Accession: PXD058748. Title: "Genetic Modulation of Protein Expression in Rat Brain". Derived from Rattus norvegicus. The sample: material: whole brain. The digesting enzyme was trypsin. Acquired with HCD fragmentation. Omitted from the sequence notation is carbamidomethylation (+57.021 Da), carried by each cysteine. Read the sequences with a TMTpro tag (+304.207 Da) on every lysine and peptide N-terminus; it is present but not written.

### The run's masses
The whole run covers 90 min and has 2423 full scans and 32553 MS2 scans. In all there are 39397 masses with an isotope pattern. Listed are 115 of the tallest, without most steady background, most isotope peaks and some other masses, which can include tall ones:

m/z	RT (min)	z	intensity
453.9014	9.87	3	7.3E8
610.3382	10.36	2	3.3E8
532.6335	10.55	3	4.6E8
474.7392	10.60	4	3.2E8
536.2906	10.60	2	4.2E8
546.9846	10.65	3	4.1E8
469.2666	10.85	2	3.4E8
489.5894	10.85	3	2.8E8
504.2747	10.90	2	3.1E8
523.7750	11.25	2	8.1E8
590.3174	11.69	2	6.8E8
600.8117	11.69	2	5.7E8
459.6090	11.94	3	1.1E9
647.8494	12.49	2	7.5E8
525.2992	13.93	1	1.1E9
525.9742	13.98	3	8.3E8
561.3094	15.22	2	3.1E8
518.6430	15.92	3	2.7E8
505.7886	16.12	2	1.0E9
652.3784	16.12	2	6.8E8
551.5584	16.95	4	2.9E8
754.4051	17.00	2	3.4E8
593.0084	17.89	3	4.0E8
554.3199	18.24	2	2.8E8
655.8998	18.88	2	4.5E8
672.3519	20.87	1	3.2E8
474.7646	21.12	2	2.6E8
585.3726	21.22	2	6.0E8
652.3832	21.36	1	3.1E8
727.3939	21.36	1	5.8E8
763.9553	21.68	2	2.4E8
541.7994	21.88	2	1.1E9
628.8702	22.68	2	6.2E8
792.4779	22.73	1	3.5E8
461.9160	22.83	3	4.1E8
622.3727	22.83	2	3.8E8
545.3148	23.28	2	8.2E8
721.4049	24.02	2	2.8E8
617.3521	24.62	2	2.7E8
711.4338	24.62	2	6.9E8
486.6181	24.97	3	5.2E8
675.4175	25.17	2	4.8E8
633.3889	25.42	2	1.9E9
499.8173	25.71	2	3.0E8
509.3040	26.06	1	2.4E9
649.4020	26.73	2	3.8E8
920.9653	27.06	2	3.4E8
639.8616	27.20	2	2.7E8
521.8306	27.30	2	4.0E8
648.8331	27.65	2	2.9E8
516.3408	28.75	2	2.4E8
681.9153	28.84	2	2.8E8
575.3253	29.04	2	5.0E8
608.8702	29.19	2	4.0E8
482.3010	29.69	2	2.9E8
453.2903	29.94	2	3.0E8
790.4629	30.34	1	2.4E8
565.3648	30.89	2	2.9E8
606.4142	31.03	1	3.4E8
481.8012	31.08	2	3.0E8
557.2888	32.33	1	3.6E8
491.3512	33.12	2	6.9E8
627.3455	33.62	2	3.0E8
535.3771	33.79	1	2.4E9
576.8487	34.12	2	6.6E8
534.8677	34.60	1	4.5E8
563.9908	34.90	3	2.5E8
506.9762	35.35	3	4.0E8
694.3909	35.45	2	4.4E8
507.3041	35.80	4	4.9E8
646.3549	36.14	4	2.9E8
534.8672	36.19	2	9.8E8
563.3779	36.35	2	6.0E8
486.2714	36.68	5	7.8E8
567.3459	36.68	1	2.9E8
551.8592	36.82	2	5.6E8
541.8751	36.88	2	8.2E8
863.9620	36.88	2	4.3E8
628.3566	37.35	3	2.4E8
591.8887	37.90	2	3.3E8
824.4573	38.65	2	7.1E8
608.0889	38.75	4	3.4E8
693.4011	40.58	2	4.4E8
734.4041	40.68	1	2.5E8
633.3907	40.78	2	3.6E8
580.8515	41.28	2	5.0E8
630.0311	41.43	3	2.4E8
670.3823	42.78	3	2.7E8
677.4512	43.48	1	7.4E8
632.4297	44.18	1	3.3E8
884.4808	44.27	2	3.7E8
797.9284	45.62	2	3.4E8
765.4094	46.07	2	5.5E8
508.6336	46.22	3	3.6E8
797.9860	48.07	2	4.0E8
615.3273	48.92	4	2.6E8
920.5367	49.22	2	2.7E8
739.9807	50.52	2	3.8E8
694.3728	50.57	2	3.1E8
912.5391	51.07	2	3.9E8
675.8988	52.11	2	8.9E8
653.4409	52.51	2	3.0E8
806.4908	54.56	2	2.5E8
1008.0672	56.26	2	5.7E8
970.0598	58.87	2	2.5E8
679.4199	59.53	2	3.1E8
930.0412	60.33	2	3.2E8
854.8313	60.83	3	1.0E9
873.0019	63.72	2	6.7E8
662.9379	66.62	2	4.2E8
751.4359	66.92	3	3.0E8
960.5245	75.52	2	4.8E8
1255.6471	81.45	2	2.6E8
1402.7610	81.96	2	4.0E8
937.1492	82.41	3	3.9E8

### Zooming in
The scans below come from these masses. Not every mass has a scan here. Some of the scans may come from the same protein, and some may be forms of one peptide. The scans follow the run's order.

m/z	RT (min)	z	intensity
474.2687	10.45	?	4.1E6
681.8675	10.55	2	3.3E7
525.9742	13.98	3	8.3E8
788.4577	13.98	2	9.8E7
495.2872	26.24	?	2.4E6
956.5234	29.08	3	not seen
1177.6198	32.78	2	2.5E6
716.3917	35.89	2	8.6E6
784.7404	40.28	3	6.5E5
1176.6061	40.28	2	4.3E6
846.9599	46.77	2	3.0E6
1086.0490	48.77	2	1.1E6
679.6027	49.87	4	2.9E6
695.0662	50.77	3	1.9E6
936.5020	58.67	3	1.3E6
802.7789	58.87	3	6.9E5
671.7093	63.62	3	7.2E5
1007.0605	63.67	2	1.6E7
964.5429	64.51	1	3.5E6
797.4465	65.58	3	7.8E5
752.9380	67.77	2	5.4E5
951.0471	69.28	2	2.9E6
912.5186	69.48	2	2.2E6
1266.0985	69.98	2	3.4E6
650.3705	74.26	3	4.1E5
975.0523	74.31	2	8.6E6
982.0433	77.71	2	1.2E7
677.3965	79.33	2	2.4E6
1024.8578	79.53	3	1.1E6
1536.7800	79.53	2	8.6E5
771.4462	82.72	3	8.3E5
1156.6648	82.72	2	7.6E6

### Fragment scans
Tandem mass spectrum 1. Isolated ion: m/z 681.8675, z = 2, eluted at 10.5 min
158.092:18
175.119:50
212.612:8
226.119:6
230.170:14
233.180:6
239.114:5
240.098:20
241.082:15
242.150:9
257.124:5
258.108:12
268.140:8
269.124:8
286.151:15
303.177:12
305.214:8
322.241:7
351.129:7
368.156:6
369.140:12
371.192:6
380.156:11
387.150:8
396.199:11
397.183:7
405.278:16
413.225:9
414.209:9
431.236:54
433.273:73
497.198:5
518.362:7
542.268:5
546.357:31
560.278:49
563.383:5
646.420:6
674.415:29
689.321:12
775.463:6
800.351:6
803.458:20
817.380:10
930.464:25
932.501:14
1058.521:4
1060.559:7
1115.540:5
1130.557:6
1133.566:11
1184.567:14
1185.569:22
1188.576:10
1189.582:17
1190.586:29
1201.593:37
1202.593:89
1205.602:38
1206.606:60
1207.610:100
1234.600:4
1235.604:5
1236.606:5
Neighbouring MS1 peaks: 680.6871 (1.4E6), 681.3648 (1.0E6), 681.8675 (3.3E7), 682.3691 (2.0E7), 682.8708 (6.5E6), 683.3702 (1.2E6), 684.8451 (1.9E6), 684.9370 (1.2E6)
Proposed sequence: QLQEEQQR, 99%
Source protein: Plectin (Plec, P30427)
Assigned peaks:
m/z 175.12: y1 +R
m/z 303.18: y2 +Q
m/z 431.24: y3 +Q
m/z 560.28: y4 +E
m/z 689.32: y5 +E
m/z 817.38: y6 +Q
m/z 930.46: y7 +L
m/z 433.27: b1 +Q
m/z 546.36: b2 +L
m/z 674.42: b3 +Q
m/z 803.46: b4 +E
m/z 932.50: b5 +E
m/z 1060.56: b6 +Q
m/z 158.09: y1-NH3
m/z 286.15: y2-NH3
m/z 413.23: y3-H2O
m/z 414.21: y3-NH3
m/z 542.27: y4-H2O
m/z 800.35: y6-NH3
m/z 405.28: a1
m/z 518.36: a2
m/z 646.42: a3
m/z 775.46: a4
m/z 240.10: QE-H2O internal
m/z 242.15: LQ internal
m/z 257.12: QQ internal
m/z 258.11: QE internal
m/z 369.14: QEE-H2O internal
m/z 371.19: LQE internal
m/z 387.15: QEE internal
m/z 305.21: intact tag

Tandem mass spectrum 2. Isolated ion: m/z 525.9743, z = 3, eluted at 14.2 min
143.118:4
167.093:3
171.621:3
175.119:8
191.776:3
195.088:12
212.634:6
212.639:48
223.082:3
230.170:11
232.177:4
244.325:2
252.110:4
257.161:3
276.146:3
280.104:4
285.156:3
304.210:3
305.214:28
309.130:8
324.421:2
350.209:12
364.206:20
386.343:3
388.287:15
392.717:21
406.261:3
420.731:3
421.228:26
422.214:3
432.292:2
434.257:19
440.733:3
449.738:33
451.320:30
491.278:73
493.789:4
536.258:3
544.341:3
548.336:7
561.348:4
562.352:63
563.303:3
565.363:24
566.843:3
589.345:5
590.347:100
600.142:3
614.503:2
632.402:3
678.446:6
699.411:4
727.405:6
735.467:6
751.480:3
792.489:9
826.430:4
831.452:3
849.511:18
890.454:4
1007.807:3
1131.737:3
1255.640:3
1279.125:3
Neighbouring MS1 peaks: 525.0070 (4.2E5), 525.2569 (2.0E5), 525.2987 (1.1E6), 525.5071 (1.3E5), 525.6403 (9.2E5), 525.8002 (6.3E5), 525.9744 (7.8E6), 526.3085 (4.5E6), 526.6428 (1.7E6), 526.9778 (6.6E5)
Proposed sequence: EGVHGGGLNK, 99%
Source protein: Profilin-2 (Pfn2, Q9EPC6)
Assigned peaks:
m/z 451.32: y1 +K
m/z 565.36: y2 +N
m/z 678.45: y3 +L
m/z 735.47: y4 +G
m/z 792.49: y5 +G
m/z 849.51: y6 +G
m/z 493.79: y7 2+ +H
m/z 434.26: b1 +E
m/z 491.28: b2 +G
m/z 590.35: b3 +V
m/z 727.41: b4 +H
m/z 364.21: b4 2+
m/z 392.72: b5 2+ +G
m/z 421.23: b6 2+ +G
m/z 449.74: b7 2+ +G
m/z 563.30: b9 2+ +LN
m/z 548.34: y2-NH3
m/z 440.73: b7-H2O 2+
m/z 406.26: a1
m/z 562.35: a3
m/z 699.41: a4
m/z 167.09: HG-CO internal
m/z 195.09: HG internal
m/z 252.11: HGG internal
m/z 285.16: GLN internal
m/z 309.13: HGGG internal
m/z 305.21: intact tag

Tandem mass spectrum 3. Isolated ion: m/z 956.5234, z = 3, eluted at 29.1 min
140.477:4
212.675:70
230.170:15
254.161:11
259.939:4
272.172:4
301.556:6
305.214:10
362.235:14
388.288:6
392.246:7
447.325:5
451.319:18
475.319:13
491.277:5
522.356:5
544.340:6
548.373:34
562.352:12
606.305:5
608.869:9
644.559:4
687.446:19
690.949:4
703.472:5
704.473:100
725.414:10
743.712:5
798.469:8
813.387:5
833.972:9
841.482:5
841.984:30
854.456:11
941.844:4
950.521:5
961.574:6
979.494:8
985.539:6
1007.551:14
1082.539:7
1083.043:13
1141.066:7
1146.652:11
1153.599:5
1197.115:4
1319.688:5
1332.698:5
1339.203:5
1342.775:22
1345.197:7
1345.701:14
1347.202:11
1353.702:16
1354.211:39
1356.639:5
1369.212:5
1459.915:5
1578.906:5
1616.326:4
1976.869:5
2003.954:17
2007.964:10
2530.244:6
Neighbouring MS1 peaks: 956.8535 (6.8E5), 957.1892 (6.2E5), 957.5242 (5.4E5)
Proposed sequence: GLSYETTESPRPVGQAADRPK, 99%
Source protein: Reticulon-1 (Rtn1, Q64548)
Assigned peaks:
m/z 451.32: y1 +K
m/z 548.37: y2 +P
m/z 704.47: y3 +R
m/z 961.57: y6 +AAD
m/z 1146.65: y8 +GQ
m/z 1342.78: y10 +PV
m/z 798.47: y12 2+ +PR
m/z 841.98: y13 2+ +S
m/z 1007.55: y16 2+ +TTE
m/z 1153.60: y18 2+ +YE
m/z 1197.12: y19 2+ +S
m/z 362.24: b1 +G
m/z 475.32: b2 +L
m/z 562.35: b3 +S
m/z 725.41: b4 +Y
m/z 854.46: b5 +E
m/z 1082.54: b18 2+
m/z 687.45: y3-NH3
m/z 1578.91: y12-NH3
m/z 544.34: b3-H2O
m/z 447.33: a2
m/z 950.52: p-H2O 3+
m/z 254.16: PR internal
m/z 305.21: intact tag
m/z 1083.04: b18 2+ isotope

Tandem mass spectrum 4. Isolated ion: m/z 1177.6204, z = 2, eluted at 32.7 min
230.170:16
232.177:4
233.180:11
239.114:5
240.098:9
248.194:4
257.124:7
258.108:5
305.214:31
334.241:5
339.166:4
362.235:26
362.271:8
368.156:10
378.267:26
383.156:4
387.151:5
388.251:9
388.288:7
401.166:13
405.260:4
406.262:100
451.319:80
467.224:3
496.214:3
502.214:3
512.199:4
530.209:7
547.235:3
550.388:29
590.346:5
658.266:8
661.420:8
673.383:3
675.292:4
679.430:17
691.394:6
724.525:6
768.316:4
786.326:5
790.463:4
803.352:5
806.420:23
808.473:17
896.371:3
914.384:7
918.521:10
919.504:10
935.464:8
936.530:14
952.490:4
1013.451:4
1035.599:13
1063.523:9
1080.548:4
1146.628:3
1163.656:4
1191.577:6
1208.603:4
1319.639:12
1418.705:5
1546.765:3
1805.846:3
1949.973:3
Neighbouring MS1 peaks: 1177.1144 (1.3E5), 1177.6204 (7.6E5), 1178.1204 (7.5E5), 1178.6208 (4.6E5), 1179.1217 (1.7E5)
Proposed sequence: TPSTDEQQQVQEEVK, 99%
Source protein: Small membrane A-kinase anchor protein (C9h2orf88, A0ABK0LCK5)
Assigned peaks:
m/z 451.32: y1 +K
m/z 550.39: y2 +V
m/z 679.43: y3 +E
m/z 808.47: y4 +E
m/z 936.53: y5 +Q
m/z 1035.60: y6 +V
m/z 1163.66: y7 +Q
m/z 406.26: b1 +T
m/z 590.35: b3 +PS
m/z 691.39: b4 +T
m/z 806.42: b5 +D
m/z 935.46: b6 +E
m/z 1063.52: b7 +Q
m/z 1191.58: b8 +Q
m/z 1319.64: b9 +Q
m/z 1418.71: b10 +V
m/z 1546.77: b11 +Q
m/z 661.42: y3-H2O
m/z 790.46: y4-H2O
m/z 918.52: y5-H2O
m/z 919.50: y5-NH3
m/z 1146.63: y7-NH3
m/z 673.38: b4-H2O
m/z 378.27: a1
m/z 240.10: EQ-H2O internal
m/z 257.12: QQ internal
m/z 258.11: EQ internal
m/z 387.15: QEE internal
m/z 401.17: PSTD internal
m/z 530.21: PSTDE internal
m/z 658.27: PSTDEQ internal
m/z 305.21: intact tag

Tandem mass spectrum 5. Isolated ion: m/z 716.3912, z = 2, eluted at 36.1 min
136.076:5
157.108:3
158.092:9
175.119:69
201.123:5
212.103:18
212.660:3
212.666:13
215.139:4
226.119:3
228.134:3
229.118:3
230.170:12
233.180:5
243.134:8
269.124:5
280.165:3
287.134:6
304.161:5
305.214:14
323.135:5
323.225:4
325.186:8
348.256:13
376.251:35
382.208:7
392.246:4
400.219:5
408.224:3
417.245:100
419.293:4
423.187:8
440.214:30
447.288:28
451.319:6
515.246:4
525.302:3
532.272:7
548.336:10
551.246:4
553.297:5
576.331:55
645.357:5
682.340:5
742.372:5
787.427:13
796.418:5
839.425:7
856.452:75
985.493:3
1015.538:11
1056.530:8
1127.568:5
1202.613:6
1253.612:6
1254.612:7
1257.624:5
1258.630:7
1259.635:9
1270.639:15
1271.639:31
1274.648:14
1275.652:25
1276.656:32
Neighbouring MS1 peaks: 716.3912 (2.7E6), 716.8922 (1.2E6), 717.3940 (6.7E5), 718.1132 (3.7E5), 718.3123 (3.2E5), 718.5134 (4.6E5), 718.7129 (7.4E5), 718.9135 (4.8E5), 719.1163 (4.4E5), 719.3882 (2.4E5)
Proposed sequence: AAEPNLDLER, 99%
Source protein: Microtubule-actin cross-linking factor 1 (Macf1, D3ZHV2)
Assigned peaks:
m/z 175.12: y1 +R
m/z 304.16: y2 +E
m/z 417.25: y3 +L
m/z 532.27: y4 +D
m/z 645.36: y5 +L
m/z 856.45: y7 +PN
m/z 985.49: y8 +E
m/z 1056.53: y9 +A
m/z 376.25: b1 +A
m/z 447.29: b2 +A
m/z 576.33: b3 +E
m/z 787.43: b5 +PN
m/z 1015.54: b7 +LD
m/z 157.11: y1-H2O
m/z 158.09: y1-NH3
m/z 287.13: y2-NH3
m/z 400.22: y3-NH3
m/z 515.25: y4-NH3
m/z 742.37: y6-NH3
m/z 839.43: y7-NH3
m/z 348.26: a1
m/z 419.29: a2
m/z 548.34: a3
m/z 201.12: LD-CO internal
m/z 212.10: PN internal
m/z 215.14: LE-CO internal
m/z 228.13: NL internal
m/z 229.12: LD internal
m/z 243.13: LE internal
m/z 325.19: PNL internal
m/z 440.21: PNLD internal
m/z 553.30: PNLDL internal
m/z 682.34: PNLDLE internal
m/z 305.21: intact tag

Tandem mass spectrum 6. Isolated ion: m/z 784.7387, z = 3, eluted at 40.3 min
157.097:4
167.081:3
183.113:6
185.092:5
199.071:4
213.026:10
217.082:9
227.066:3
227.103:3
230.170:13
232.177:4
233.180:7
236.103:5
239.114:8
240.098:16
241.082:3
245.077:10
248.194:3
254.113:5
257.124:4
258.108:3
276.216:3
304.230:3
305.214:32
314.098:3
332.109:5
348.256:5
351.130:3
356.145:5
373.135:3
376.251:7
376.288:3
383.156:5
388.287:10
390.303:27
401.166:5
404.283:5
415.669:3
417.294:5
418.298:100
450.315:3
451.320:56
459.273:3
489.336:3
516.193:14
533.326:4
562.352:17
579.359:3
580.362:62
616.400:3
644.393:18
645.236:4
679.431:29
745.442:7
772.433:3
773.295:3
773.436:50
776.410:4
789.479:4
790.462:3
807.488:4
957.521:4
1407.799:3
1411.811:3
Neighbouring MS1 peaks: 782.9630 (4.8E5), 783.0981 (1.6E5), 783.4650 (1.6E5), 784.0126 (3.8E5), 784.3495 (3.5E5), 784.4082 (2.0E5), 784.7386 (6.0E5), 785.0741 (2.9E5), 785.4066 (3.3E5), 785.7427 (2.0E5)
Proposed sequence: LPEEPSSEDEQQVEK, 99%
Source protein: Intersectin-1 (Itsn1, Q9WVE9)
Assigned peaks:
m/z 451.32: y1 +K
m/z 580.36: y2 +E
m/z 679.43: y3 +V
m/z 807.49: y4 +Q
m/z 418.30: b1 +L
m/z 644.39: b3 +PE
m/z 773.44: b4 +E
m/z 957.52: b6 +PS
m/z 562.35: y2-H2O
m/z 789.48: y4-H2O
m/z 790.46: y4-NH3
m/z 459.27: y5-H2O 2+
m/z 390.30: a1
m/z 616.40: a3
m/z 745.44: a4
m/z 157.10: PS-CO internal
m/z 167.08: PS-H2O internal
m/z 185.09: PS internal
m/z 199.07: SE-H2O internal
m/z 217.08: SE internal
m/z 227.07: ED-H2O internal
m/z 227.10: PE internal
m/z 240.10: EQ-H2O internal
m/z 245.08: ED internal
m/z 257.12: QQ internal
m/z 258.11: EQ internal
m/z 314.10: SED-H2O internal
m/z 332.11: SED internal
m/z 356.15: PEE internal
m/z 373.14: DEQ internal
m/z 401.17: EPSS internal
m/z 516.19: PSSED internal
m/z 645.24: PSSEDE internal
m/z 305.21: intact tag

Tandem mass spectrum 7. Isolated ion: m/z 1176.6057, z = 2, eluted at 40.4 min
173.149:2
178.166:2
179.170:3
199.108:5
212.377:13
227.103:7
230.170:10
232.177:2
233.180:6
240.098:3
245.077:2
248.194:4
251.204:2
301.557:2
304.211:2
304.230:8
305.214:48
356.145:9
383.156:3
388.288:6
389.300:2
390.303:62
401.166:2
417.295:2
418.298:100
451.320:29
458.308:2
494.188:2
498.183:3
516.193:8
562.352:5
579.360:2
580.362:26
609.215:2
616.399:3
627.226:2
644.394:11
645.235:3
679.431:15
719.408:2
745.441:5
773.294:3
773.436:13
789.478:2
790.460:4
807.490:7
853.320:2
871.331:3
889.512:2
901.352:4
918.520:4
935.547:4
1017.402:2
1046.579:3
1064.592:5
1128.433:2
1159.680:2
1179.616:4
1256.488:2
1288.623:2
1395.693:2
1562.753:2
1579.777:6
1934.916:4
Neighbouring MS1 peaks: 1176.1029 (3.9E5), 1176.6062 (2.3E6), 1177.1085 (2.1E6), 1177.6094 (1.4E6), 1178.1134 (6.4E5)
Same neutral mass as scan 6, in a different charge state and at about the same time. Recurring here: scan 6's b1, b3, b4, y1, y2, y3 and y4.
Proposed sequence: LPEEPSSEDEQQVEK, 99%
Source protein: Intersectin-1 (Itsn1, Q9WVE9)
Assigned peaks:
m/z 451.32: y1 +K
m/z 580.36: y2 +E
m/z 679.43: y3 +V
m/z 807.49: y4 +Q
m/z 935.55: y5 +Q
m/z 1064.59: y6 +E
m/z 1179.62: y7 +D
m/z 1395.69: y9 +SE
m/z 1579.78: y11 +PS
m/z 1934.92: y14 +PEE
m/z 418.30: b1 +L
m/z 644.39: b3 +PE
m/z 773.44: b4 +E
m/z 1288.62: b9
m/z 562.35: y2-H2O
m/z 789.48: y4-H2O
m/z 790.46: y4-NH3
m/z 918.52: y5-NH3
m/z 1046.58: y6-H2O
m/z 1562.75: y11-NH3
m/z 390.30: a1
m/z 616.40: a3
m/z 745.44: a4
m/z 199.11: PE-CO internal
m/z 227.10: PE internal
m/z 245.08: ED internal
m/z 356.15: PEE internal
m/z 401.17: EPSS internal
m/z 516.19: PSSED internal
m/z 645.24: PSSEDE internal
m/z 305.21: intact tag

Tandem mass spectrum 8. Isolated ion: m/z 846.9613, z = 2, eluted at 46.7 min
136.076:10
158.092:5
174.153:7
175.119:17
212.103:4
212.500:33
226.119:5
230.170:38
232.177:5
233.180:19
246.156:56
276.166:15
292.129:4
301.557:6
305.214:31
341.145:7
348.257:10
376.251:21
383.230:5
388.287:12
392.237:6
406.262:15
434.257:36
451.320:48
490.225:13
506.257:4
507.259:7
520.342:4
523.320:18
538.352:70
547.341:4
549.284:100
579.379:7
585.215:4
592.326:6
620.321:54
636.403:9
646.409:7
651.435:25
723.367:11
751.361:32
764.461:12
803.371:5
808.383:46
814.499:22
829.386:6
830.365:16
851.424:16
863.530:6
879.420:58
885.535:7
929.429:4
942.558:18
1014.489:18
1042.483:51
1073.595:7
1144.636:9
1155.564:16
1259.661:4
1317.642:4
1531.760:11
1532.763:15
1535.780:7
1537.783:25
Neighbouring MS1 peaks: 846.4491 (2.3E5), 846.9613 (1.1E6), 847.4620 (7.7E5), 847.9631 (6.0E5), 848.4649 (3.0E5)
Proposed sequence: EDAMGAYISK, 99%
Source protein: Acyl-CoA binding domain containing 7 (Acbd7, A0ABK0LD72)
Assigned peaks:
m/z 451.32: y1 +K
m/z 538.35: y2 +S
m/z 651.44: y3 +I
m/z 814.50: y4 +Y
m/z 885.54: y5 +A
m/z 942.56: y6 +G
m/z 1073.60: y7 +M
m/z 1144.64: y8 +A
m/z 1259.66: y9 +D
m/z 434.26: b1 +E
m/z 549.28: b2 +D
m/z 620.32: b3 +A
m/z 751.36: b4 +M
m/z 808.38: b5 +G
m/z 879.42: b6 +A
m/z 1042.48: b7 +Y
m/z 1155.56: b8 +I
m/z 520.34: y2-H2O
m/z 406.26: a1
m/z 592.33: a3
m/z 723.37: a4
m/z 851.42: a6
m/z 1014.49: a7
m/z 292.13: GAY internal
m/z 136.08: imm Y
m/z 305.21: intact tag

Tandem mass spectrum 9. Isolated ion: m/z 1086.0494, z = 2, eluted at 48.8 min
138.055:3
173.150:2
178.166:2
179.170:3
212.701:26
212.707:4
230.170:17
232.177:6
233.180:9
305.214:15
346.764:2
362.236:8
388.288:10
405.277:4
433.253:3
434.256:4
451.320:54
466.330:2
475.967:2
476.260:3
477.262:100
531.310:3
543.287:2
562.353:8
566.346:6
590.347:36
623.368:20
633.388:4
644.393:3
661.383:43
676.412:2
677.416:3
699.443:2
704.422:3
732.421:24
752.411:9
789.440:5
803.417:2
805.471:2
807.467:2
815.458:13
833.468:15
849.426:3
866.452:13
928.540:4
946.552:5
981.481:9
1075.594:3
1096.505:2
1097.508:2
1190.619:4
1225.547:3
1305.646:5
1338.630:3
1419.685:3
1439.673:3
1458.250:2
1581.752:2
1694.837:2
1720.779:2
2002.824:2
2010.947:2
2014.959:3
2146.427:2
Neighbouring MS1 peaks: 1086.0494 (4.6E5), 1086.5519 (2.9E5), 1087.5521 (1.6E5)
Proposed sequence: GDIAATLEDDNEGDK, 99%
Source protein: Eukaryotic translation initiation factor 5B (Eif5b, B2GUV7)
Assigned peaks:
m/z 451.32: y1 +K
m/z 566.35: y2 +D
m/z 623.37: y3 +G
m/z 752.41: y4 +E
m/z 866.45: y5 +N
m/z 981.48: y6 +D
m/z 1096.51: y7 +D
m/z 1225.55: y8 +E
m/z 1338.63: y9 +L
m/z 1439.67: y10 +T
m/z 1581.75: y12 +AA
m/z 1694.84: y13 +I
m/z 362.24: b1 +G
m/z 477.26: b2 +D
m/z 590.35: b3 +I
m/z 661.38: b4 +A
m/z 732.42: b5 +A
m/z 833.47: b6 +T
m/z 946.55: b7 +L
m/z 1075.59: b8 +E
m/z 1190.62: b9 +D
m/z 1305.65: b10 +D
m/z 1419.69: b11 +N
m/z 1720.78: b14 +EGD
m/z 849.43: y5-NH3
m/z 815.46: b6-H2O
m/z 928.54: b7-H2O
m/z 562.35: a3
m/z 633.39: a4
m/z 704.42: a5
m/z 805.47: a6
m/z 305.21: intact tag
m/z 1097.51: y7 isotope

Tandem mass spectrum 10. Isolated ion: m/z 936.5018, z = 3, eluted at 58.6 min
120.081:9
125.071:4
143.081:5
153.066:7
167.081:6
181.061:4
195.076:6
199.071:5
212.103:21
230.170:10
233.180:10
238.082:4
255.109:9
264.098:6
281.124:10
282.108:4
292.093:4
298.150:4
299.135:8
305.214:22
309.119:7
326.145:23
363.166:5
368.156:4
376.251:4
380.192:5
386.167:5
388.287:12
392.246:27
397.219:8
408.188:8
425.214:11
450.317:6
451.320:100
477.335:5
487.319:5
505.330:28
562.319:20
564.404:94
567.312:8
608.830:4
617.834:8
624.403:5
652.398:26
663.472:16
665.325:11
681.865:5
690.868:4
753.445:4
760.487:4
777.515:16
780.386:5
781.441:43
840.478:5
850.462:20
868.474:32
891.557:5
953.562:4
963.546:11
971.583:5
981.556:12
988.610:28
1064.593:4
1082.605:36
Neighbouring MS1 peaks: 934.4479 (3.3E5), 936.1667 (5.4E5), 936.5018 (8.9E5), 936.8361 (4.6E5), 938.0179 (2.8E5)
Proposed sequence: SLFESIM[+15.9949]STQSSSNPNNVLK, 90%
Source protein: Phosphoribosylformylglycinamidine synthase (Pfas, D4AB17)
Assigned peaks:
m/z 451.32: y1 +K
m/z 564.40: y2 +L
m/z 663.47: y3 +V
m/z 777.52: y4 +N
m/z 891.56: y5 +N
m/z 988.61: y6 +P
m/z 392.25: b1 +S
m/z 505.33: b2 +L
m/z 652.40: b3 +F
m/z 781.44: b4 +E
m/z 868.47: b5 +S
m/z 981.56: b6 +I
m/z 760.49: y4-NH3
m/z 971.58: y6-NH3
m/z 487.32: b2-H2O
m/z 850.46: b5-H2O
m/z 963.55: b6-H2O
m/z 1064.59: b7-CH4SO
m/z 477.34: a2
m/z 624.40: a3
m/z 753.45: a4
m/z 840.48: a5
m/z 953.56: a6
m/z 212.10: NP internal
m/z 281.12: SNP-H2O internal
m/z 299.14: SNP internal
m/z 326.15: NPN internal
m/z 386.17: SSNP internal
m/z 425.21: PNNV internal
m/z 120.08: imm F
m/z 305.21: intact tag

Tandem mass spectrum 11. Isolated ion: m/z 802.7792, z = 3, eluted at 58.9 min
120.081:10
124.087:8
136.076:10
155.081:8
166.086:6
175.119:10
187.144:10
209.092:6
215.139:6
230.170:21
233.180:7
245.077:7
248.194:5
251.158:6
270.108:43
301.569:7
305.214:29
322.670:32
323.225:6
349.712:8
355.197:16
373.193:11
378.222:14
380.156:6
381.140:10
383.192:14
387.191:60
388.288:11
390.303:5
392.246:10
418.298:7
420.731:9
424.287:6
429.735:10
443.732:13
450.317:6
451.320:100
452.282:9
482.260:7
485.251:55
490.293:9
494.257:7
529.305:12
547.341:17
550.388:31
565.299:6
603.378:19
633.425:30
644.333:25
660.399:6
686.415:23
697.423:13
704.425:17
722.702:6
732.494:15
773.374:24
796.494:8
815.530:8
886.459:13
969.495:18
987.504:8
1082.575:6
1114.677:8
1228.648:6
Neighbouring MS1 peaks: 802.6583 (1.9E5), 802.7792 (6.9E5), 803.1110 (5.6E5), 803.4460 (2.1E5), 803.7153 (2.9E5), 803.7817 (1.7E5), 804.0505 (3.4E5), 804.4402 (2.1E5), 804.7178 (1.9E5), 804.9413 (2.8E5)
Proposed sequence: SHDEITIQPGDIVM[+15.9949]VK, 99%
Source protein: a variant or close relative of Intersectin-1 (Itsn1, Q9WVE9)
Assigned peaks:
m/z 451.32: y1 +K
m/z 550.39: y2 +V
m/z 697.42: y3 +M[+15.9949]
m/z 796.49: y4 +V
m/z 392.25: b1 +S
m/z 529.31: b2 +H
m/z 644.33: b3 +D
m/z 322.67: b3 2+
m/z 773.37: b4 +E
m/z 387.19: b4 2+
m/z 886.46: b5 +I
m/z 443.73: b5 2+
m/z 987.50: b6 +T
m/z 494.26: b6 2+
m/z 1228.65: b8 +IQ
m/z 633.43: y3-CH4SO
m/z 732.49: y4-CH4SO
m/z 1114.68: y8-CH4SO
m/z 969.50: b6-H2O
m/z 485.25: b6-H2O 2+
m/z 1082.58: b7-H2O
m/z 155.08: PG internal
m/z 187.14: IT-CO internal
m/z 215.14: IT internal
m/z 245.08: DE internal
m/z 270.11: PGD internal
m/z 383.19: PGDI internal
m/z 482.26: PGDIV internal
m/z 305.21: intact tag

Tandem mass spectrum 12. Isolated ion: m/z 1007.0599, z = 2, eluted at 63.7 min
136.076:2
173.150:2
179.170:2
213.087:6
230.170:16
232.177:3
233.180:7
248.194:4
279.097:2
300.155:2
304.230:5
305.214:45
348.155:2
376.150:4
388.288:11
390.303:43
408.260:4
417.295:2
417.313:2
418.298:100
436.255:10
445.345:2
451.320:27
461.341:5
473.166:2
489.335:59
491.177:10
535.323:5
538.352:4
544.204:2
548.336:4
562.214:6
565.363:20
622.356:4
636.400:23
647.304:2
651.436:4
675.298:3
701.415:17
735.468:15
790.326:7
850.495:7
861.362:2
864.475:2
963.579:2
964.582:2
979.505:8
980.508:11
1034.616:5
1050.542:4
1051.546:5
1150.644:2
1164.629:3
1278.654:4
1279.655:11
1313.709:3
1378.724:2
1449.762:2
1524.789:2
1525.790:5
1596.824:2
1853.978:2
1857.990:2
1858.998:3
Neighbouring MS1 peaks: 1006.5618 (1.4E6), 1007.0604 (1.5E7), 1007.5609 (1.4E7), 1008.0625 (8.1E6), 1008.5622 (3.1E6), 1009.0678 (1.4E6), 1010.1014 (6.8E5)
Proposed sequence: LAPDYDALDVANK, 99%
Source protein: Large ribosomal subunit protein uL23 (Rpl23a, P62752)
Assigned peaks:
m/z 451.32: y1 +K
m/z 565.36: y2 +N
m/z 636.40: y3 +A
m/z 735.47: y4 +V
m/z 850.50: y5 +D
m/z 963.58: y6 +L
m/z 1034.62: y7 +A
m/z 1524.79: y11
m/z 418.30: b1 +L
m/z 489.34: b2 +A
m/z 701.42: b4 +PD
m/z 864.48: b5 +Y
m/z 979.51: b6 +D
m/z 1050.54: b7 +A
m/z 1278.65: b9 +LD
m/z 548.34: y2-NH3
m/z 390.30: a1
m/z 461.34: a2
m/z 213.09: PD internal
m/z 279.10: DY internal
m/z 300.16: DAL internal
m/z 376.15: PDY internal
m/z 491.18: PDYD internal
m/z 562.21: PDYDA internal
m/z 675.30: PDYDAL internal
m/z 136.08: imm Y
m/z 305.21: intact tag
m/z 964.58: y6 isotope
m/z 1051.55: b7 isotope

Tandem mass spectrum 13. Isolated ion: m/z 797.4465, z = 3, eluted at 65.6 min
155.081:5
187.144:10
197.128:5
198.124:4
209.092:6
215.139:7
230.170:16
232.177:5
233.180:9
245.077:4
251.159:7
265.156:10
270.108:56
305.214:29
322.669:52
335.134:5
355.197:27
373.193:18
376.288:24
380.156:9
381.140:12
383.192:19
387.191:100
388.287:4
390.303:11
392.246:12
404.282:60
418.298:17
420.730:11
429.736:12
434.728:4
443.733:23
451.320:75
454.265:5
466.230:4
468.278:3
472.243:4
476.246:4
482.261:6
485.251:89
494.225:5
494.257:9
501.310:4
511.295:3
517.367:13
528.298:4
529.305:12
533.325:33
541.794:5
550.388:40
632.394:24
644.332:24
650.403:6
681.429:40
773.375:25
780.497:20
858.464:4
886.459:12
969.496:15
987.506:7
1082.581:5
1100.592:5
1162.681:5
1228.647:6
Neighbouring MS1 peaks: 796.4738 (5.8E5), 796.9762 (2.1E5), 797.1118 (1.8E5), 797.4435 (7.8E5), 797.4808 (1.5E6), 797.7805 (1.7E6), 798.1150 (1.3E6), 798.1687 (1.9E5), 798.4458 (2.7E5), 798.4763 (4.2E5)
Against scan 11, this peptide measures about 16.00 Da lighter. The peaks in common include that scan's b4 2+, b5, b5 2+, b6, b6 2+, b8, y1 and y2. Moved by the same mass: scan 11's y3 to 681.43, y4 to 780.50.
Proposed sequence: SHDEITIQPGDIVMVK, 99%
Source protein: a variant or close relative of Intersectin-1 (Itsn1, Q9WVE9)
Assigned peaks:
m/z 451.32: y1 +K
m/z 550.39: y2 +V
m/z 681.43: y3 +M
m/z 780.50: y4 +V
m/z 1162.68: y8
m/z 392.25: b1 +S
m/z 529.31: b2 +H
m/z 265.16: b2 2+
m/z 644.33: b3 +D
m/z 322.67: b3 2+
m/z 773.38: b4 +E
m/z 387.19: b4 2+
m/z 886.46: b5 +I
m/z 443.73: b5 2+
m/z 987.51: b6 +T
m/z 494.26: b6 2+
m/z 1100.59: b7 +I
m/z 1228.65: b8 +Q
m/z 511.30: b2-H2O
m/z 434.73: b5-H2O 2+
m/z 969.50: b6-H2O
m/z 485.25: b6-H2O 2+
m/z 1082.58: b7-H2O
m/z 541.79: b7-H2O 2+
m/z 501.31: a2
m/z 858.46: a5
m/z 155.08: PG internal
m/z 187.14: IT-CO internal
m/z 197.13: IT-H2O internal
m/z 215.14: IT internal
m/z 245.08: DE internal
m/z 270.11: PGD internal
m/z 383.19: PGDI internal
m/z 482.26: PGDIV internal
m/z 305.21: intact tag

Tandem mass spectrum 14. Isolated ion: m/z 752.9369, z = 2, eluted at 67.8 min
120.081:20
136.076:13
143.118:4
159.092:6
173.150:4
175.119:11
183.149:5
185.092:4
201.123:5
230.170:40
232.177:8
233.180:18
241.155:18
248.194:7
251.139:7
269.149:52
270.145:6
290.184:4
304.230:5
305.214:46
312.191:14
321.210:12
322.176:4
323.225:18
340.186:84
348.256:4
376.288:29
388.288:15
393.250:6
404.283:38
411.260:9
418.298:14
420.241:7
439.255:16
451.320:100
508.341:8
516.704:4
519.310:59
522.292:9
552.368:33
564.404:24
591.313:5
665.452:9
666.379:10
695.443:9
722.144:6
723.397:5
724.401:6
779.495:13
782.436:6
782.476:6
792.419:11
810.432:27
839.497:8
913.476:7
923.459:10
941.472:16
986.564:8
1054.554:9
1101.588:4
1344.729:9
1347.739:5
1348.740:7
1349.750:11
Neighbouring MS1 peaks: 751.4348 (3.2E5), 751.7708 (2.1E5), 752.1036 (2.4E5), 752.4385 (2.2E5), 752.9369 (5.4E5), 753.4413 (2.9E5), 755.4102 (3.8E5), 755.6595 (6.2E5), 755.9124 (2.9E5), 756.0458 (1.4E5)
Proposed sequence: VDFGSMLK, 99%
Source protein: a variant or close relative of Microtubule-actin cross-linking factor 1 (Macf1, D3ZHV2)
Assigned peaks:
m/z 451.32: y1 +K
m/z 564.40: y2 +L
m/z 695.44: y3 +M
m/z 782.48: y4 +S
m/z 839.50: y5 +G
m/z 986.56: y6 +F
m/z 1101.59: y7 +D
m/z 404.28: b1 +V
m/z 519.31: b2 +D
m/z 666.38: b3 +F
m/z 723.40: b4 +G
m/z 810.43: b5 +S
m/z 941.47: b6 +M
m/z 1054.55: b7 +L
m/z 792.42: b5-H2O
m/z 923.46: b6-H2O
m/z 376.29: a1
m/z 782.44: a5
m/z 913.48: a6
m/z 120.08: imm F
m/z 305.21: intact tag

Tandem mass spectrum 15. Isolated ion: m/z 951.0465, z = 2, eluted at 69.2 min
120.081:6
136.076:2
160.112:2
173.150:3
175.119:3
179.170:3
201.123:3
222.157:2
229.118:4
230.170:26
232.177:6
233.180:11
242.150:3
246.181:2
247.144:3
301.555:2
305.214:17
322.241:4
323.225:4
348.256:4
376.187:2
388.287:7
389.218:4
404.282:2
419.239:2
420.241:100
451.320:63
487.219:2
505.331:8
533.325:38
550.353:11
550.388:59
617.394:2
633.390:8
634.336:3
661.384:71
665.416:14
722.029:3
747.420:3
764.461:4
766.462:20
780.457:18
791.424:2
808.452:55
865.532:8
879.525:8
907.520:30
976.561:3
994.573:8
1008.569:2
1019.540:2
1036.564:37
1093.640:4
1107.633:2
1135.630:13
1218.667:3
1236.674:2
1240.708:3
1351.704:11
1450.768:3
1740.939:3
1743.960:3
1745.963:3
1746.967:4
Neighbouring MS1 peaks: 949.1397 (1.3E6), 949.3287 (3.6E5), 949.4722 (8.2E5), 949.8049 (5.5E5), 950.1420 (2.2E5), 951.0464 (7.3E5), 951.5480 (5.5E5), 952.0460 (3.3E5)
Proposed sequence: DLQFVEVTDVK, 99%
Source protein: Fibronectin (Fn1, P04937)
Assigned peaks:
m/z 451.32: y1 +K
m/z 550.39: y2 +V
m/z 665.42: y3 +D
m/z 766.46: y4 +T
m/z 865.53: y5 +V
m/z 994.57: y6 +E
m/z 1093.64: y7 +V
m/z 1240.71: y8 +F
m/z 420.24: b1 +D
m/z 533.33: b2 +L
m/z 661.38: b3 +Q
m/z 808.45: b4 +F
m/z 907.52: b5 +V
m/z 1036.56: b6 +E
m/z 1135.63: b7 +V
m/z 1236.67: b8 +T
m/z 1351.70: b9 +D
m/z 1450.77: b10 +V
m/z 976.56: y6-H2O
m/z 791.42: b4-NH3
m/z 1019.54: b6-NH3
m/z 1218.67: b8-H2O
m/z 505.33: a2
m/z 633.39: a3
m/z 780.46: a4
m/z 879.53: a5
m/z 1008.57: a6
m/z 1107.63: a7
m/z 201.12: VT internal
m/z 229.12: VE internal
m/z 242.15: LQ internal
m/z 247.14: FV internal
m/z 376.19: FVE internal
m/z 389.22: LQF internal
m/z 120.08: imm F
m/z 305.21: intact tag

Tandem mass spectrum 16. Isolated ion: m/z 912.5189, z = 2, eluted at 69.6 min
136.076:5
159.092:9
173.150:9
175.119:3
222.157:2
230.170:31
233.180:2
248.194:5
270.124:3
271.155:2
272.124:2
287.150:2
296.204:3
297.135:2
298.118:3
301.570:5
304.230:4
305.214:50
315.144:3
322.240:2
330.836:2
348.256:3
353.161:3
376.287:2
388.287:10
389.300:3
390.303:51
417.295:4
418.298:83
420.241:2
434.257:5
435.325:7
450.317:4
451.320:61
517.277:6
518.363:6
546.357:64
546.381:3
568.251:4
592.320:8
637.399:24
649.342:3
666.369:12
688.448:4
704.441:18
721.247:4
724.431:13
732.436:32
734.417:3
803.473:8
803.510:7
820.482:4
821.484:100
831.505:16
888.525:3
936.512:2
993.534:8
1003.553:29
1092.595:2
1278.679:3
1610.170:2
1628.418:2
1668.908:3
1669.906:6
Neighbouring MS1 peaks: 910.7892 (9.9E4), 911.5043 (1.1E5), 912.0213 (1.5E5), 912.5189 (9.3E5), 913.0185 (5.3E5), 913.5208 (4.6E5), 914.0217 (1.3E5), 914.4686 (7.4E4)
Proposed sequence: IQWVGDPSWK, 99%
Source protein: Myelin protein P0 (Mpz, P06907)
Assigned peaks:
m/z 451.32: y1 +K
m/z 637.40: y2 +W
m/z 724.43: y3 +S
m/z 821.48: y4 +P
m/z 936.51: y5 +D
m/z 993.53: y6 +G
m/z 1092.60: y7 +V
m/z 1278.68: y8 +W
m/z 418.30: b1 +I
m/z 546.36: b2 +Q
m/z 732.44: b3 +W
m/z 831.51: b4 +V
m/z 888.53: b5 +G
m/z 1003.55: b6 +D
m/z 803.47: y4-H2O
m/z 390.30: a1
m/z 518.36: a2
m/z 704.44: a3
m/z 803.51: a4
m/z 272.12: VGD internal
m/z 287.15: QW-CO internal
m/z 315.14: QW internal
m/z 159.09: imm W
m/z 305.21: intact tag

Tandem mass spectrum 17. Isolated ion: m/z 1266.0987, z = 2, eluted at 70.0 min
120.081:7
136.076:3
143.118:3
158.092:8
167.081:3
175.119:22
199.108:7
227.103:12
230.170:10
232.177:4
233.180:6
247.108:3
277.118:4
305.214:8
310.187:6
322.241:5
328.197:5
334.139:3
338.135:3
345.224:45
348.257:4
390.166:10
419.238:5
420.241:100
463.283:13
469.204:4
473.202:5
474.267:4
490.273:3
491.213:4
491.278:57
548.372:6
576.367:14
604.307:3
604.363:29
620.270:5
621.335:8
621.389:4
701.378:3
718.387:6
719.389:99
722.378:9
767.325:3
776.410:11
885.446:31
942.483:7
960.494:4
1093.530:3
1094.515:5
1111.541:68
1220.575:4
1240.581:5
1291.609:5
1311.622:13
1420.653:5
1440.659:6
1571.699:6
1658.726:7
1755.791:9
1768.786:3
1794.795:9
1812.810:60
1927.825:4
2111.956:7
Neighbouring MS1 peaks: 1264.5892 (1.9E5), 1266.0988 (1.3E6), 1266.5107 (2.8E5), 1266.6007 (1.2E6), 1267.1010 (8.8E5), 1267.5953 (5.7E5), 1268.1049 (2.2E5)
Proposed sequence: DALDGPSMEAEPEYTFEGLR, 99%
Source protein: Plectin (Plec, P30427)
Assigned peaks:
m/z 175.12: y1 +R
m/z 345.22: y3 +GL
m/z 474.27: y4 +E
m/z 621.34: y5 +F
m/z 722.38: y6 +T
m/z 885.45: y7 +Y
m/z 1111.54: y9 +PE
m/z 1240.58: y10 +E
m/z 1311.62: y11 +A
m/z 1440.66: y12 +E
m/z 1571.70: y13 +M
m/z 1658.73: y14 +S
m/z 1755.79: y15 +P
m/z 1812.81: y16 +G
m/z 1927.83: y17 +D
m/z 2111.96: y19 +AL
m/z 420.24: b1 +D
m/z 491.28: b2 +A
m/z 604.36: b3 +L
m/z 719.39: b4 +D
m/z 776.41: b5 +G
m/z 960.49: b7 +PS
m/z 1220.58: b9 +ME
m/z 1291.61: b10 +A
m/z 1420.65: b11 +E
m/z 158.09: y1-NH3
m/z 328.20: y3-NH3
m/z 604.31: y5-NH3
m/z 1093.53: y9-H2O
m/z 1094.52: y9-NH3
m/z 1794.80: y16-H2O
m/z 701.38: b4-H2O
m/z 942.48: b7-H2O
m/z 463.28: a2
m/z 576.37: a3
m/z 199.11: EP-CO internal
m/z 227.10: EP internal
m/z 277.12: FE internal
m/z 334.14: FEG internal
m/z 390.17: PEY internal
m/z 491.21: PEYT internal
m/z 767.33: PEYTFE internal
m/z 120.08: imm F
m/z 136.08: imm Y
m/z 305.21: intact tag

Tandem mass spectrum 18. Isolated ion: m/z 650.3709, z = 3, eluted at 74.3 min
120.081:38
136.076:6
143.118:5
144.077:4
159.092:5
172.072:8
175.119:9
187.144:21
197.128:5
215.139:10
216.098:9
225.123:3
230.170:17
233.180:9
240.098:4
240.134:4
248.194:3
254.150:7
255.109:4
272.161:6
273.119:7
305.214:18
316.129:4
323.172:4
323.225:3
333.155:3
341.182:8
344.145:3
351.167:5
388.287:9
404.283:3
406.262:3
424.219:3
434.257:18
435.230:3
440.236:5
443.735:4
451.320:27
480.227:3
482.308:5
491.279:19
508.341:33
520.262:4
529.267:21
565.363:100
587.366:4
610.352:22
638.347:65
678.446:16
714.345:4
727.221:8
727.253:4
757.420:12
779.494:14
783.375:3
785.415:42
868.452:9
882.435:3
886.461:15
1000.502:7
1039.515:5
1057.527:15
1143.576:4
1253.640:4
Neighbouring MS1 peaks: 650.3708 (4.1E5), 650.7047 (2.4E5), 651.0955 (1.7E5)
Proposed sequence: EGFFTNGLTLGGK, 99%
Source protein: Profilin-2 (Pfn2, Q9EPC6)
Assigned peaks:
m/z 451.32: y1 +K
m/z 508.34: y2 +G
m/z 565.36: y3 +G
m/z 678.45: y4 +L
m/z 779.49: y5 +T
m/z 434.26: b1 +E
m/z 491.28: b2 +G
m/z 638.35: b3 +F
m/z 785.42: b4 +F
m/z 886.46: b5 +T
m/z 1000.50: b6 +N
m/z 1057.53: b7 +G
m/z 868.45: b5-H2O
m/z 1039.52: b7-H2O
m/z 1253.64: b9-H2O
m/z 406.26: a1
m/z 610.35: a3
m/z 757.42: a4
m/z 144.08: NG-CO internal
m/z 172.07: NG internal
m/z 187.14: LT-CO internal
m/z 197.13: LT-H2O internal
m/z 215.14: LT internal
m/z 216.10: TN internal
m/z 254.15: GLT-H2O internal
m/z 255.11: TNG-H2O internal
m/z 272.16: GLT internal
m/z 273.12: TNG internal
m/z 120.08: imm F
m/z 305.21: intact tag

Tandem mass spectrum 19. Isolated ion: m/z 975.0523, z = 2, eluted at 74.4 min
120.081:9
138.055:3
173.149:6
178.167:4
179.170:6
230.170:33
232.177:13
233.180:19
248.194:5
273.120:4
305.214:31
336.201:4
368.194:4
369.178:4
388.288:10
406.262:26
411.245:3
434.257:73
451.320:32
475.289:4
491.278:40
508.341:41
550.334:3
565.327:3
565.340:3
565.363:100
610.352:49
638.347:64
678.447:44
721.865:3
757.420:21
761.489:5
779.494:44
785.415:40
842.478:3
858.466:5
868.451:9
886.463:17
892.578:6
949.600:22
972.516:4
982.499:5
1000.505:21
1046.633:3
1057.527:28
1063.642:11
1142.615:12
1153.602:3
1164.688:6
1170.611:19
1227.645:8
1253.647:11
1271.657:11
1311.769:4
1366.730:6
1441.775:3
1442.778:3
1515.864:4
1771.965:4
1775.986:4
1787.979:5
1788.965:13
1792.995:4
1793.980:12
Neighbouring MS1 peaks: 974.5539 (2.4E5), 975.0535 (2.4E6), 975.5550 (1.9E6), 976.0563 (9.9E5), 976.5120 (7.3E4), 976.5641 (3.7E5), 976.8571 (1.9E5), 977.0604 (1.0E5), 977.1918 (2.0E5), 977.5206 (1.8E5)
The same neutral mass as scan 18, at another charge and at about the same time. The peaks in common include that scan's b5, b6, b7, y1, y2, y3, y4 and y5.
Proposed sequence: EGFFTNGLTLGGK, 99%
Source protein: Profilin-2 (Pfn2, Q9EPC6)
Assigned peaks:
m/z 451.32: y1 +K
m/z 508.34: y2 +G
m/z 565.36: y3 +G
m/z 678.45: y4 +L
m/z 779.49: y5 +T
m/z 892.58: y6 +L
m/z 949.60: y7 +G
m/z 1063.64: y8 +N
m/z 1164.69: y9 +T
m/z 1311.77: y10 +F
m/z 434.26: b1 +E
m/z 491.28: b2 +G
m/z 638.35: b3 +F
m/z 785.42: b4 +F
m/z 886.46: b5 +T
m/z 1000.51: b6 +N
m/z 1057.53: b7 +G
m/z 1170.61: b8 +L
m/z 1271.66: b9 +T
m/z 1441.78: b11 +LG
m/z 761.49: y5-H2O
m/z 868.45: b5-H2O
m/z 982.50: b6-H2O
m/z 1253.65: b9-H2O
m/z 1366.73: b10-H2O
m/z 406.26: a1
m/z 610.35: a3
m/z 757.42: a4
m/z 858.47: a5
m/z 972.52: a6
m/z 1142.62: a8
m/z 273.12: TNG internal
m/z 120.08: imm F
m/z 305.21: intact tag
m/z 1442.78: b11 isotope

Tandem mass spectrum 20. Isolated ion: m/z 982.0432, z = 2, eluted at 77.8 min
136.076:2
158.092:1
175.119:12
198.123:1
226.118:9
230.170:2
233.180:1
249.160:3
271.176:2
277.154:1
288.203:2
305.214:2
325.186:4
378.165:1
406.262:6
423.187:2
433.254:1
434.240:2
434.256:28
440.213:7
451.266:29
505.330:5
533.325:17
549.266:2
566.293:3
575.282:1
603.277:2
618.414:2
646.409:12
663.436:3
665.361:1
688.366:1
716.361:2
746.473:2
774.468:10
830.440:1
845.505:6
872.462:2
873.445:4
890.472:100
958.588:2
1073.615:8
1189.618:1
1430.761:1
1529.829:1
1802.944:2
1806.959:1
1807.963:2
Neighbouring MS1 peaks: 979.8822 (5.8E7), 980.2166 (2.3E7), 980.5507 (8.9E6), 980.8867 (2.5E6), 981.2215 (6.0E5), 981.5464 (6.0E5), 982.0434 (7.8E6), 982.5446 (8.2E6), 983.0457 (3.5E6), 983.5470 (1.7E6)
Proposed sequence: EVLQALDPQVDYLR, 99%
Source protein: Microtubule-actin cross-linking factor 1 (Macf1, D3ZHV2)
Assigned peaks:
m/z 175.12: y1 +R
m/z 288.20: y2 +L
m/z 451.27: y3 +Y
m/z 566.29: y4 +D
m/z 665.36: y5 +V
m/z 890.47: y7 +PQ
m/z 1189.62: y10 +ALD
m/z 1430.76: y12 +LQ
m/z 1529.83: y13 +V
m/z 434.26: b1 +E
m/z 533.33: b2 +V
m/z 646.41: b3 +L
m/z 774.47: b4 +Q
m/z 845.51: b5 +A
m/z 958.59: b6 +L
m/z 1073.62: b7 +D
m/z 158.09: y1-NH3
m/z 271.18: y2-NH3
m/z 433.25: y3-H2O
m/z 434.24: y3-NH3
m/z 549.27: y4-NH3
m/z 872.46: y7-H2O
m/z 873.45: y7-NH3
m/z 406.26: a1
m/z 505.33: a2
m/z 618.41: a3
m/z 746.47: a4
m/z 198.12: PQ-CO internal
m/z 226.12: PQ internal
m/z 249.16: YL-CO internal
m/z 277.15: YL internal
m/z 325.19: PQV internal
m/z 378.17: VDY internal
m/z 440.21: DPQV internal
m/z 603.28: PQVDY internal
m/z 716.36: PQVDYL internal
m/z 136.08: imm Y
m/z 305.21: intact tag

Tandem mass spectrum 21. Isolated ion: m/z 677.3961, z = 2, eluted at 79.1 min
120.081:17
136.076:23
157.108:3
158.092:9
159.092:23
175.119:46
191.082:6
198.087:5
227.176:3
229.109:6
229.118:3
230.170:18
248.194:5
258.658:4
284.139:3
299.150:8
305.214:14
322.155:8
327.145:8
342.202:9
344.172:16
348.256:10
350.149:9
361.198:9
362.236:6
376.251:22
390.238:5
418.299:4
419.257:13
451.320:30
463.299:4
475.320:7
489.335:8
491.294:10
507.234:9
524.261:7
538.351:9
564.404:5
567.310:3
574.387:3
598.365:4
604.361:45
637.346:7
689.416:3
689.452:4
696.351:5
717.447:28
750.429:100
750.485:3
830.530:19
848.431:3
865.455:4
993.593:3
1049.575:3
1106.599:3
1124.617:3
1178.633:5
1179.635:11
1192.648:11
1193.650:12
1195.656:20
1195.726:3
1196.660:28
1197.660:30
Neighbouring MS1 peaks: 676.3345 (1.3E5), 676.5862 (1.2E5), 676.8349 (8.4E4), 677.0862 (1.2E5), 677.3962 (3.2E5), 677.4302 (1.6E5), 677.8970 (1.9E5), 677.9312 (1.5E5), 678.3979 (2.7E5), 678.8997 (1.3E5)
Proposed sequence: AIDLLYWR, 99%
Source protein: Reticulon-1 (Rtn1, Q64548)
Assigned peaks:
m/z 175.12: y1 +R
m/z 361.20: y2 +W
m/z 524.26: y3 +Y
m/z 637.35: y4 +L
m/z 750.43: y5 +L
m/z 865.46: y6 +D
m/z 376.25: b1 +A
m/z 489.34: b2 +I
m/z 604.36: b3 +D
m/z 717.45: b4 +L
m/z 830.53: b5 +L
m/z 993.59: b6 +Y
m/z 157.11: y1-H2O
m/z 158.09: y1-NH3
m/z 344.17: y2-NH3
m/z 507.23: y3-NH3
m/z 848.43: y6-NH3
m/z 348.26: a1
m/z 689.45: a4
m/z 227.18: LL internal
m/z 229.12: ID internal
m/z 322.16: YW-CO internal
m/z 342.20: IDL internal
m/z 350.15: YW internal
m/z 390.24: LLY internal
m/z 136.08: imm Y
m/z 159.09: imm W
m/z 305.21: intact tag

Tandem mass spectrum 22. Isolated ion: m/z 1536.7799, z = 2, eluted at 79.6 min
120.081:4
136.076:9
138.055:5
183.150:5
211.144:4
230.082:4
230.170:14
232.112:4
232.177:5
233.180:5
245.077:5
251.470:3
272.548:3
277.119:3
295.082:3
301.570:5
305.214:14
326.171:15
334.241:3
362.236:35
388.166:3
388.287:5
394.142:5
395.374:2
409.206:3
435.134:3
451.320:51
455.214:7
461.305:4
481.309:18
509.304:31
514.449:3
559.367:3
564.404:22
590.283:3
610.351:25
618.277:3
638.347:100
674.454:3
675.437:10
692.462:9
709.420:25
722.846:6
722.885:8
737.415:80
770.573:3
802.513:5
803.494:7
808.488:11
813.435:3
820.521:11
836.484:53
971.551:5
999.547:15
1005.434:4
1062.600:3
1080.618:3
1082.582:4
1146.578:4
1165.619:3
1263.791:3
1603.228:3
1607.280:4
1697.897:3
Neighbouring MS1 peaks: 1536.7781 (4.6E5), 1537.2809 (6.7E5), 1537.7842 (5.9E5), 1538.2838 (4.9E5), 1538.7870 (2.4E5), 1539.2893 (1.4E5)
Proposed sequence: GFEVVYM[+15.9949]TEPIDEYCVQQLK, 99%
Source protein: Heat shock protein HSP 90-beta (Hsp90ab1, P34058)
Assigned peaks:
m/z 451.32: y1 +K
m/z 564.40: y2 +L
m/z 692.46: y3 +Q
m/z 820.52: y4 +Q
m/z 362.24: b1 +G
m/z 509.30: b2 +F
m/z 638.35: b3 +E
m/z 737.42: b4 +V
m/z 836.48: b5 +V
m/z 999.55: b6 +Y
m/z 1146.58: b7 +M[+15.9949]
m/z 674.45: y3-H2O
m/z 675.44: y3-NH3
m/z 802.51: y4-H2O
m/z 803.49: y4-NH3
m/z 1062.60: y6-NH3
m/z 1082.58: b7-CH4SO
m/z 334.24: a1
m/z 481.31: a2
m/z 610.35: a3
m/z 709.42: a4
m/z 808.49: a5
m/z 971.55: a6
m/z 183.15: PI-CO internal
m/z 211.14: PI internal
m/z 245.08: DE internal
m/z 277.12: FE internal
m/z 326.17: PID internal
m/z 388.17: CVQ internal
m/z 455.21: EPID internal
m/z 618.28: PIDEY internal
m/z 120.08: imm F
m/z 136.08: imm Y
m/z 305.21: intact tag

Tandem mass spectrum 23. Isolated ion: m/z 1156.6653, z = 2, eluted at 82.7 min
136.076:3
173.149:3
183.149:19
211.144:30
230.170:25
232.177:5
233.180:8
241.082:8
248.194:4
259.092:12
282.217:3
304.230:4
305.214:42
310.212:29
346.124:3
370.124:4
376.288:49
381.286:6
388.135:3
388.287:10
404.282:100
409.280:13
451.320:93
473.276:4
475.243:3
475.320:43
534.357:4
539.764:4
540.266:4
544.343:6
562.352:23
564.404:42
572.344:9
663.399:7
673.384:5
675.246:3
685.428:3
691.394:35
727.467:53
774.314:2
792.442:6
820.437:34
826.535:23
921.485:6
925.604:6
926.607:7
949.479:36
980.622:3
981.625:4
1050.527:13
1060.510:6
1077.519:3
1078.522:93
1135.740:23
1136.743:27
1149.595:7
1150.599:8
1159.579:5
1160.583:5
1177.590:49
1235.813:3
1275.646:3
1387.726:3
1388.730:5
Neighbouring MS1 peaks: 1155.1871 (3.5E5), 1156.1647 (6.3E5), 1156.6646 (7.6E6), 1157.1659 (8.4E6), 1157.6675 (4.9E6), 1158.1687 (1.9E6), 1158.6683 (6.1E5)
Proposed sequence: VASEEEEVPLVVYLK, 99%
Source protein: Synaptopodin (Synpo, Q9Z327)
Assigned peaks:
m/z 451.32: y1 +K
m/z 564.40: y2 +L
m/z 727.47: y3 +Y
m/z 826.54: y4 +V
m/z 925.60: y5 +V
m/z 1135.74: y7 +PL
m/z 404.28: b1 +V
m/z 475.32: b2 +A
m/z 562.35: b3 +S
m/z 691.39: b4 +E
m/z 820.44: b5 +E
m/z 949.48: b6 +E
m/z 1078.52: b7 +E
m/z 1177.59: b8 +V
m/z 1387.73: b10 +PL
m/z 544.34: b3-H2O
m/z 673.38: b4-H2O
m/z 1060.51: b7-H2O
m/z 1159.58: b8-H2O
m/z 376.29: a1
m/z 534.36: a3
m/z 663.40: a4
m/z 792.44: a5
m/z 921.49: a6
m/z 1050.53: a7
m/z 1149.60: a8
m/z 183.15: PL-CO internal
m/z 211.14: PL internal
m/z 241.08: EE-H2O internal
m/z 259.09: EE internal
m/z 310.21: VPL internal
m/z 346.12: SEE internal
m/z 370.12: EEE-H2O internal
m/z 388.14: EEE internal
m/z 409.28: VPLV internal
m/z 572.34: PLVVY internal
m/z 685.43: PLVVYL internal
m/z 136.08: imm Y
m/z 305.21: intact tag
m/z 926.61: y5 isotope
m/z 1136.74: y7 isotope
m/z 1150.60: a8 isotope
m/z 1160.58: b8-H2O isotope
m/z 1388.73: b10 isotope

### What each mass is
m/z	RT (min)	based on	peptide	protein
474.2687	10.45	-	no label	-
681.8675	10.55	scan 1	QLQEEQQR	Plec
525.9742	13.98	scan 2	EGVHGGGLNK	Pfn2
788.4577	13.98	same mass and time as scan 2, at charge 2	EGVHGGGLNK	Pfn2
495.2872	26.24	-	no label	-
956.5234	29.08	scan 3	GLSYETTESPRPVGQAADRPK	Rtn1
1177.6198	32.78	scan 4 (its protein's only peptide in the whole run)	TPSTDEQQQVQEEVK	C9h2orf88 (rests on one peptide)
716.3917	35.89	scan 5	AAEPNLDLER	Macf1
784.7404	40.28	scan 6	LPEEPSSEDEQQVEK	Itsn1
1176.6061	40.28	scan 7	LPEEPSSEDEQQVEK	Itsn1
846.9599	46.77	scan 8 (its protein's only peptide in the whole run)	EDAMGAYISK	Acbd7 (rests on one peptide)
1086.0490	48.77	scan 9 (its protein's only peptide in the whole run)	GDIAATLEDDNEGDK	Eif5b (rests on one peptide)
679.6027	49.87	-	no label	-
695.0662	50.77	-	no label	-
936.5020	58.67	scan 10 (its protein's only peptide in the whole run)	SLFESIM[+15.9949]STQSSSNPNNVLK	Pfas (rests on one peptide)
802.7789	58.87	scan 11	SHDEITIQPGDIVM[+15.9949]VK	a variant or close relative of Itsn1
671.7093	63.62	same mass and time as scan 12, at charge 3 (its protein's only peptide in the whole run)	LAPDYDALDVANK	Rpl23a (rests on one peptide)
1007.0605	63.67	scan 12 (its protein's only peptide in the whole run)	LAPDYDALDVANK	Rpl23a (rests on one peptide)
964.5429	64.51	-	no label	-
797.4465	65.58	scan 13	SHDEITIQPGDIVMVK	a variant or close relative of Itsn1
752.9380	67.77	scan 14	VDFGSMLK	a variant or close relative of Macf1
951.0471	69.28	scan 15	DLQFVEVTDVK	Fn1
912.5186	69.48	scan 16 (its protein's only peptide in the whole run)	IQWVGDPSWK	Mpz (rests on one peptide)
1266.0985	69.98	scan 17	DALDGPSMEAEPEYTFEGLR	Plec
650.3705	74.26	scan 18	EGFFTNGLTLGGK	Pfn2
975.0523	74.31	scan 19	EGFFTNGLTLGGK	Pfn2
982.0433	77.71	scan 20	EVLQALDPQVDYLR	Macf1
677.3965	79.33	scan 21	AIDLLYWR	Rtn1
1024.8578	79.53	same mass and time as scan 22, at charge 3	GFEVVYM[+15.9949]TEPIDEYCVQQLK	Hsp90ab1
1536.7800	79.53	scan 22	GFEVVYM[+15.9949]TEPIDEYCVQQLK	Hsp90ab1
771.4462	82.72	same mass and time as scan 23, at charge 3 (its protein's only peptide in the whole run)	VASEEEEVPLVVYLK	Synpo (rests on one peptide)
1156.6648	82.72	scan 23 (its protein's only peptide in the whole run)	VASEEEEVPLVVYLK	Synpo (rests on one peptide)

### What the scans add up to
- Scans 1 and 17: 2 peptides of Plectin (Plec, P30427). These scans cover residues 2669-2676 and 2771-2790 of its 4687 residues.
- Scans 2, 18 and 19: 2 peptides of Profilin-2 (Pfn2, Q9EPC6). These scans cover residues 57-69 and 117-126 of its 140 residues.
- Scans 3 and 21: 2 peptides of Reticulon-1 (Rtn1, Q64548). These scans cover residues 363-383 and 590-597 of its 777 residues.
- Scans 5, 14 and 20: 3 peptides of Microtubule-actin cross-linking factor 1 (Macf1, D3ZHV2) or of its close relatives.
- Scans 6, 7, 11 and 13: 2 peptides of Intersectin-1 (Itsn1, Q9WVE9) or of its close relatives.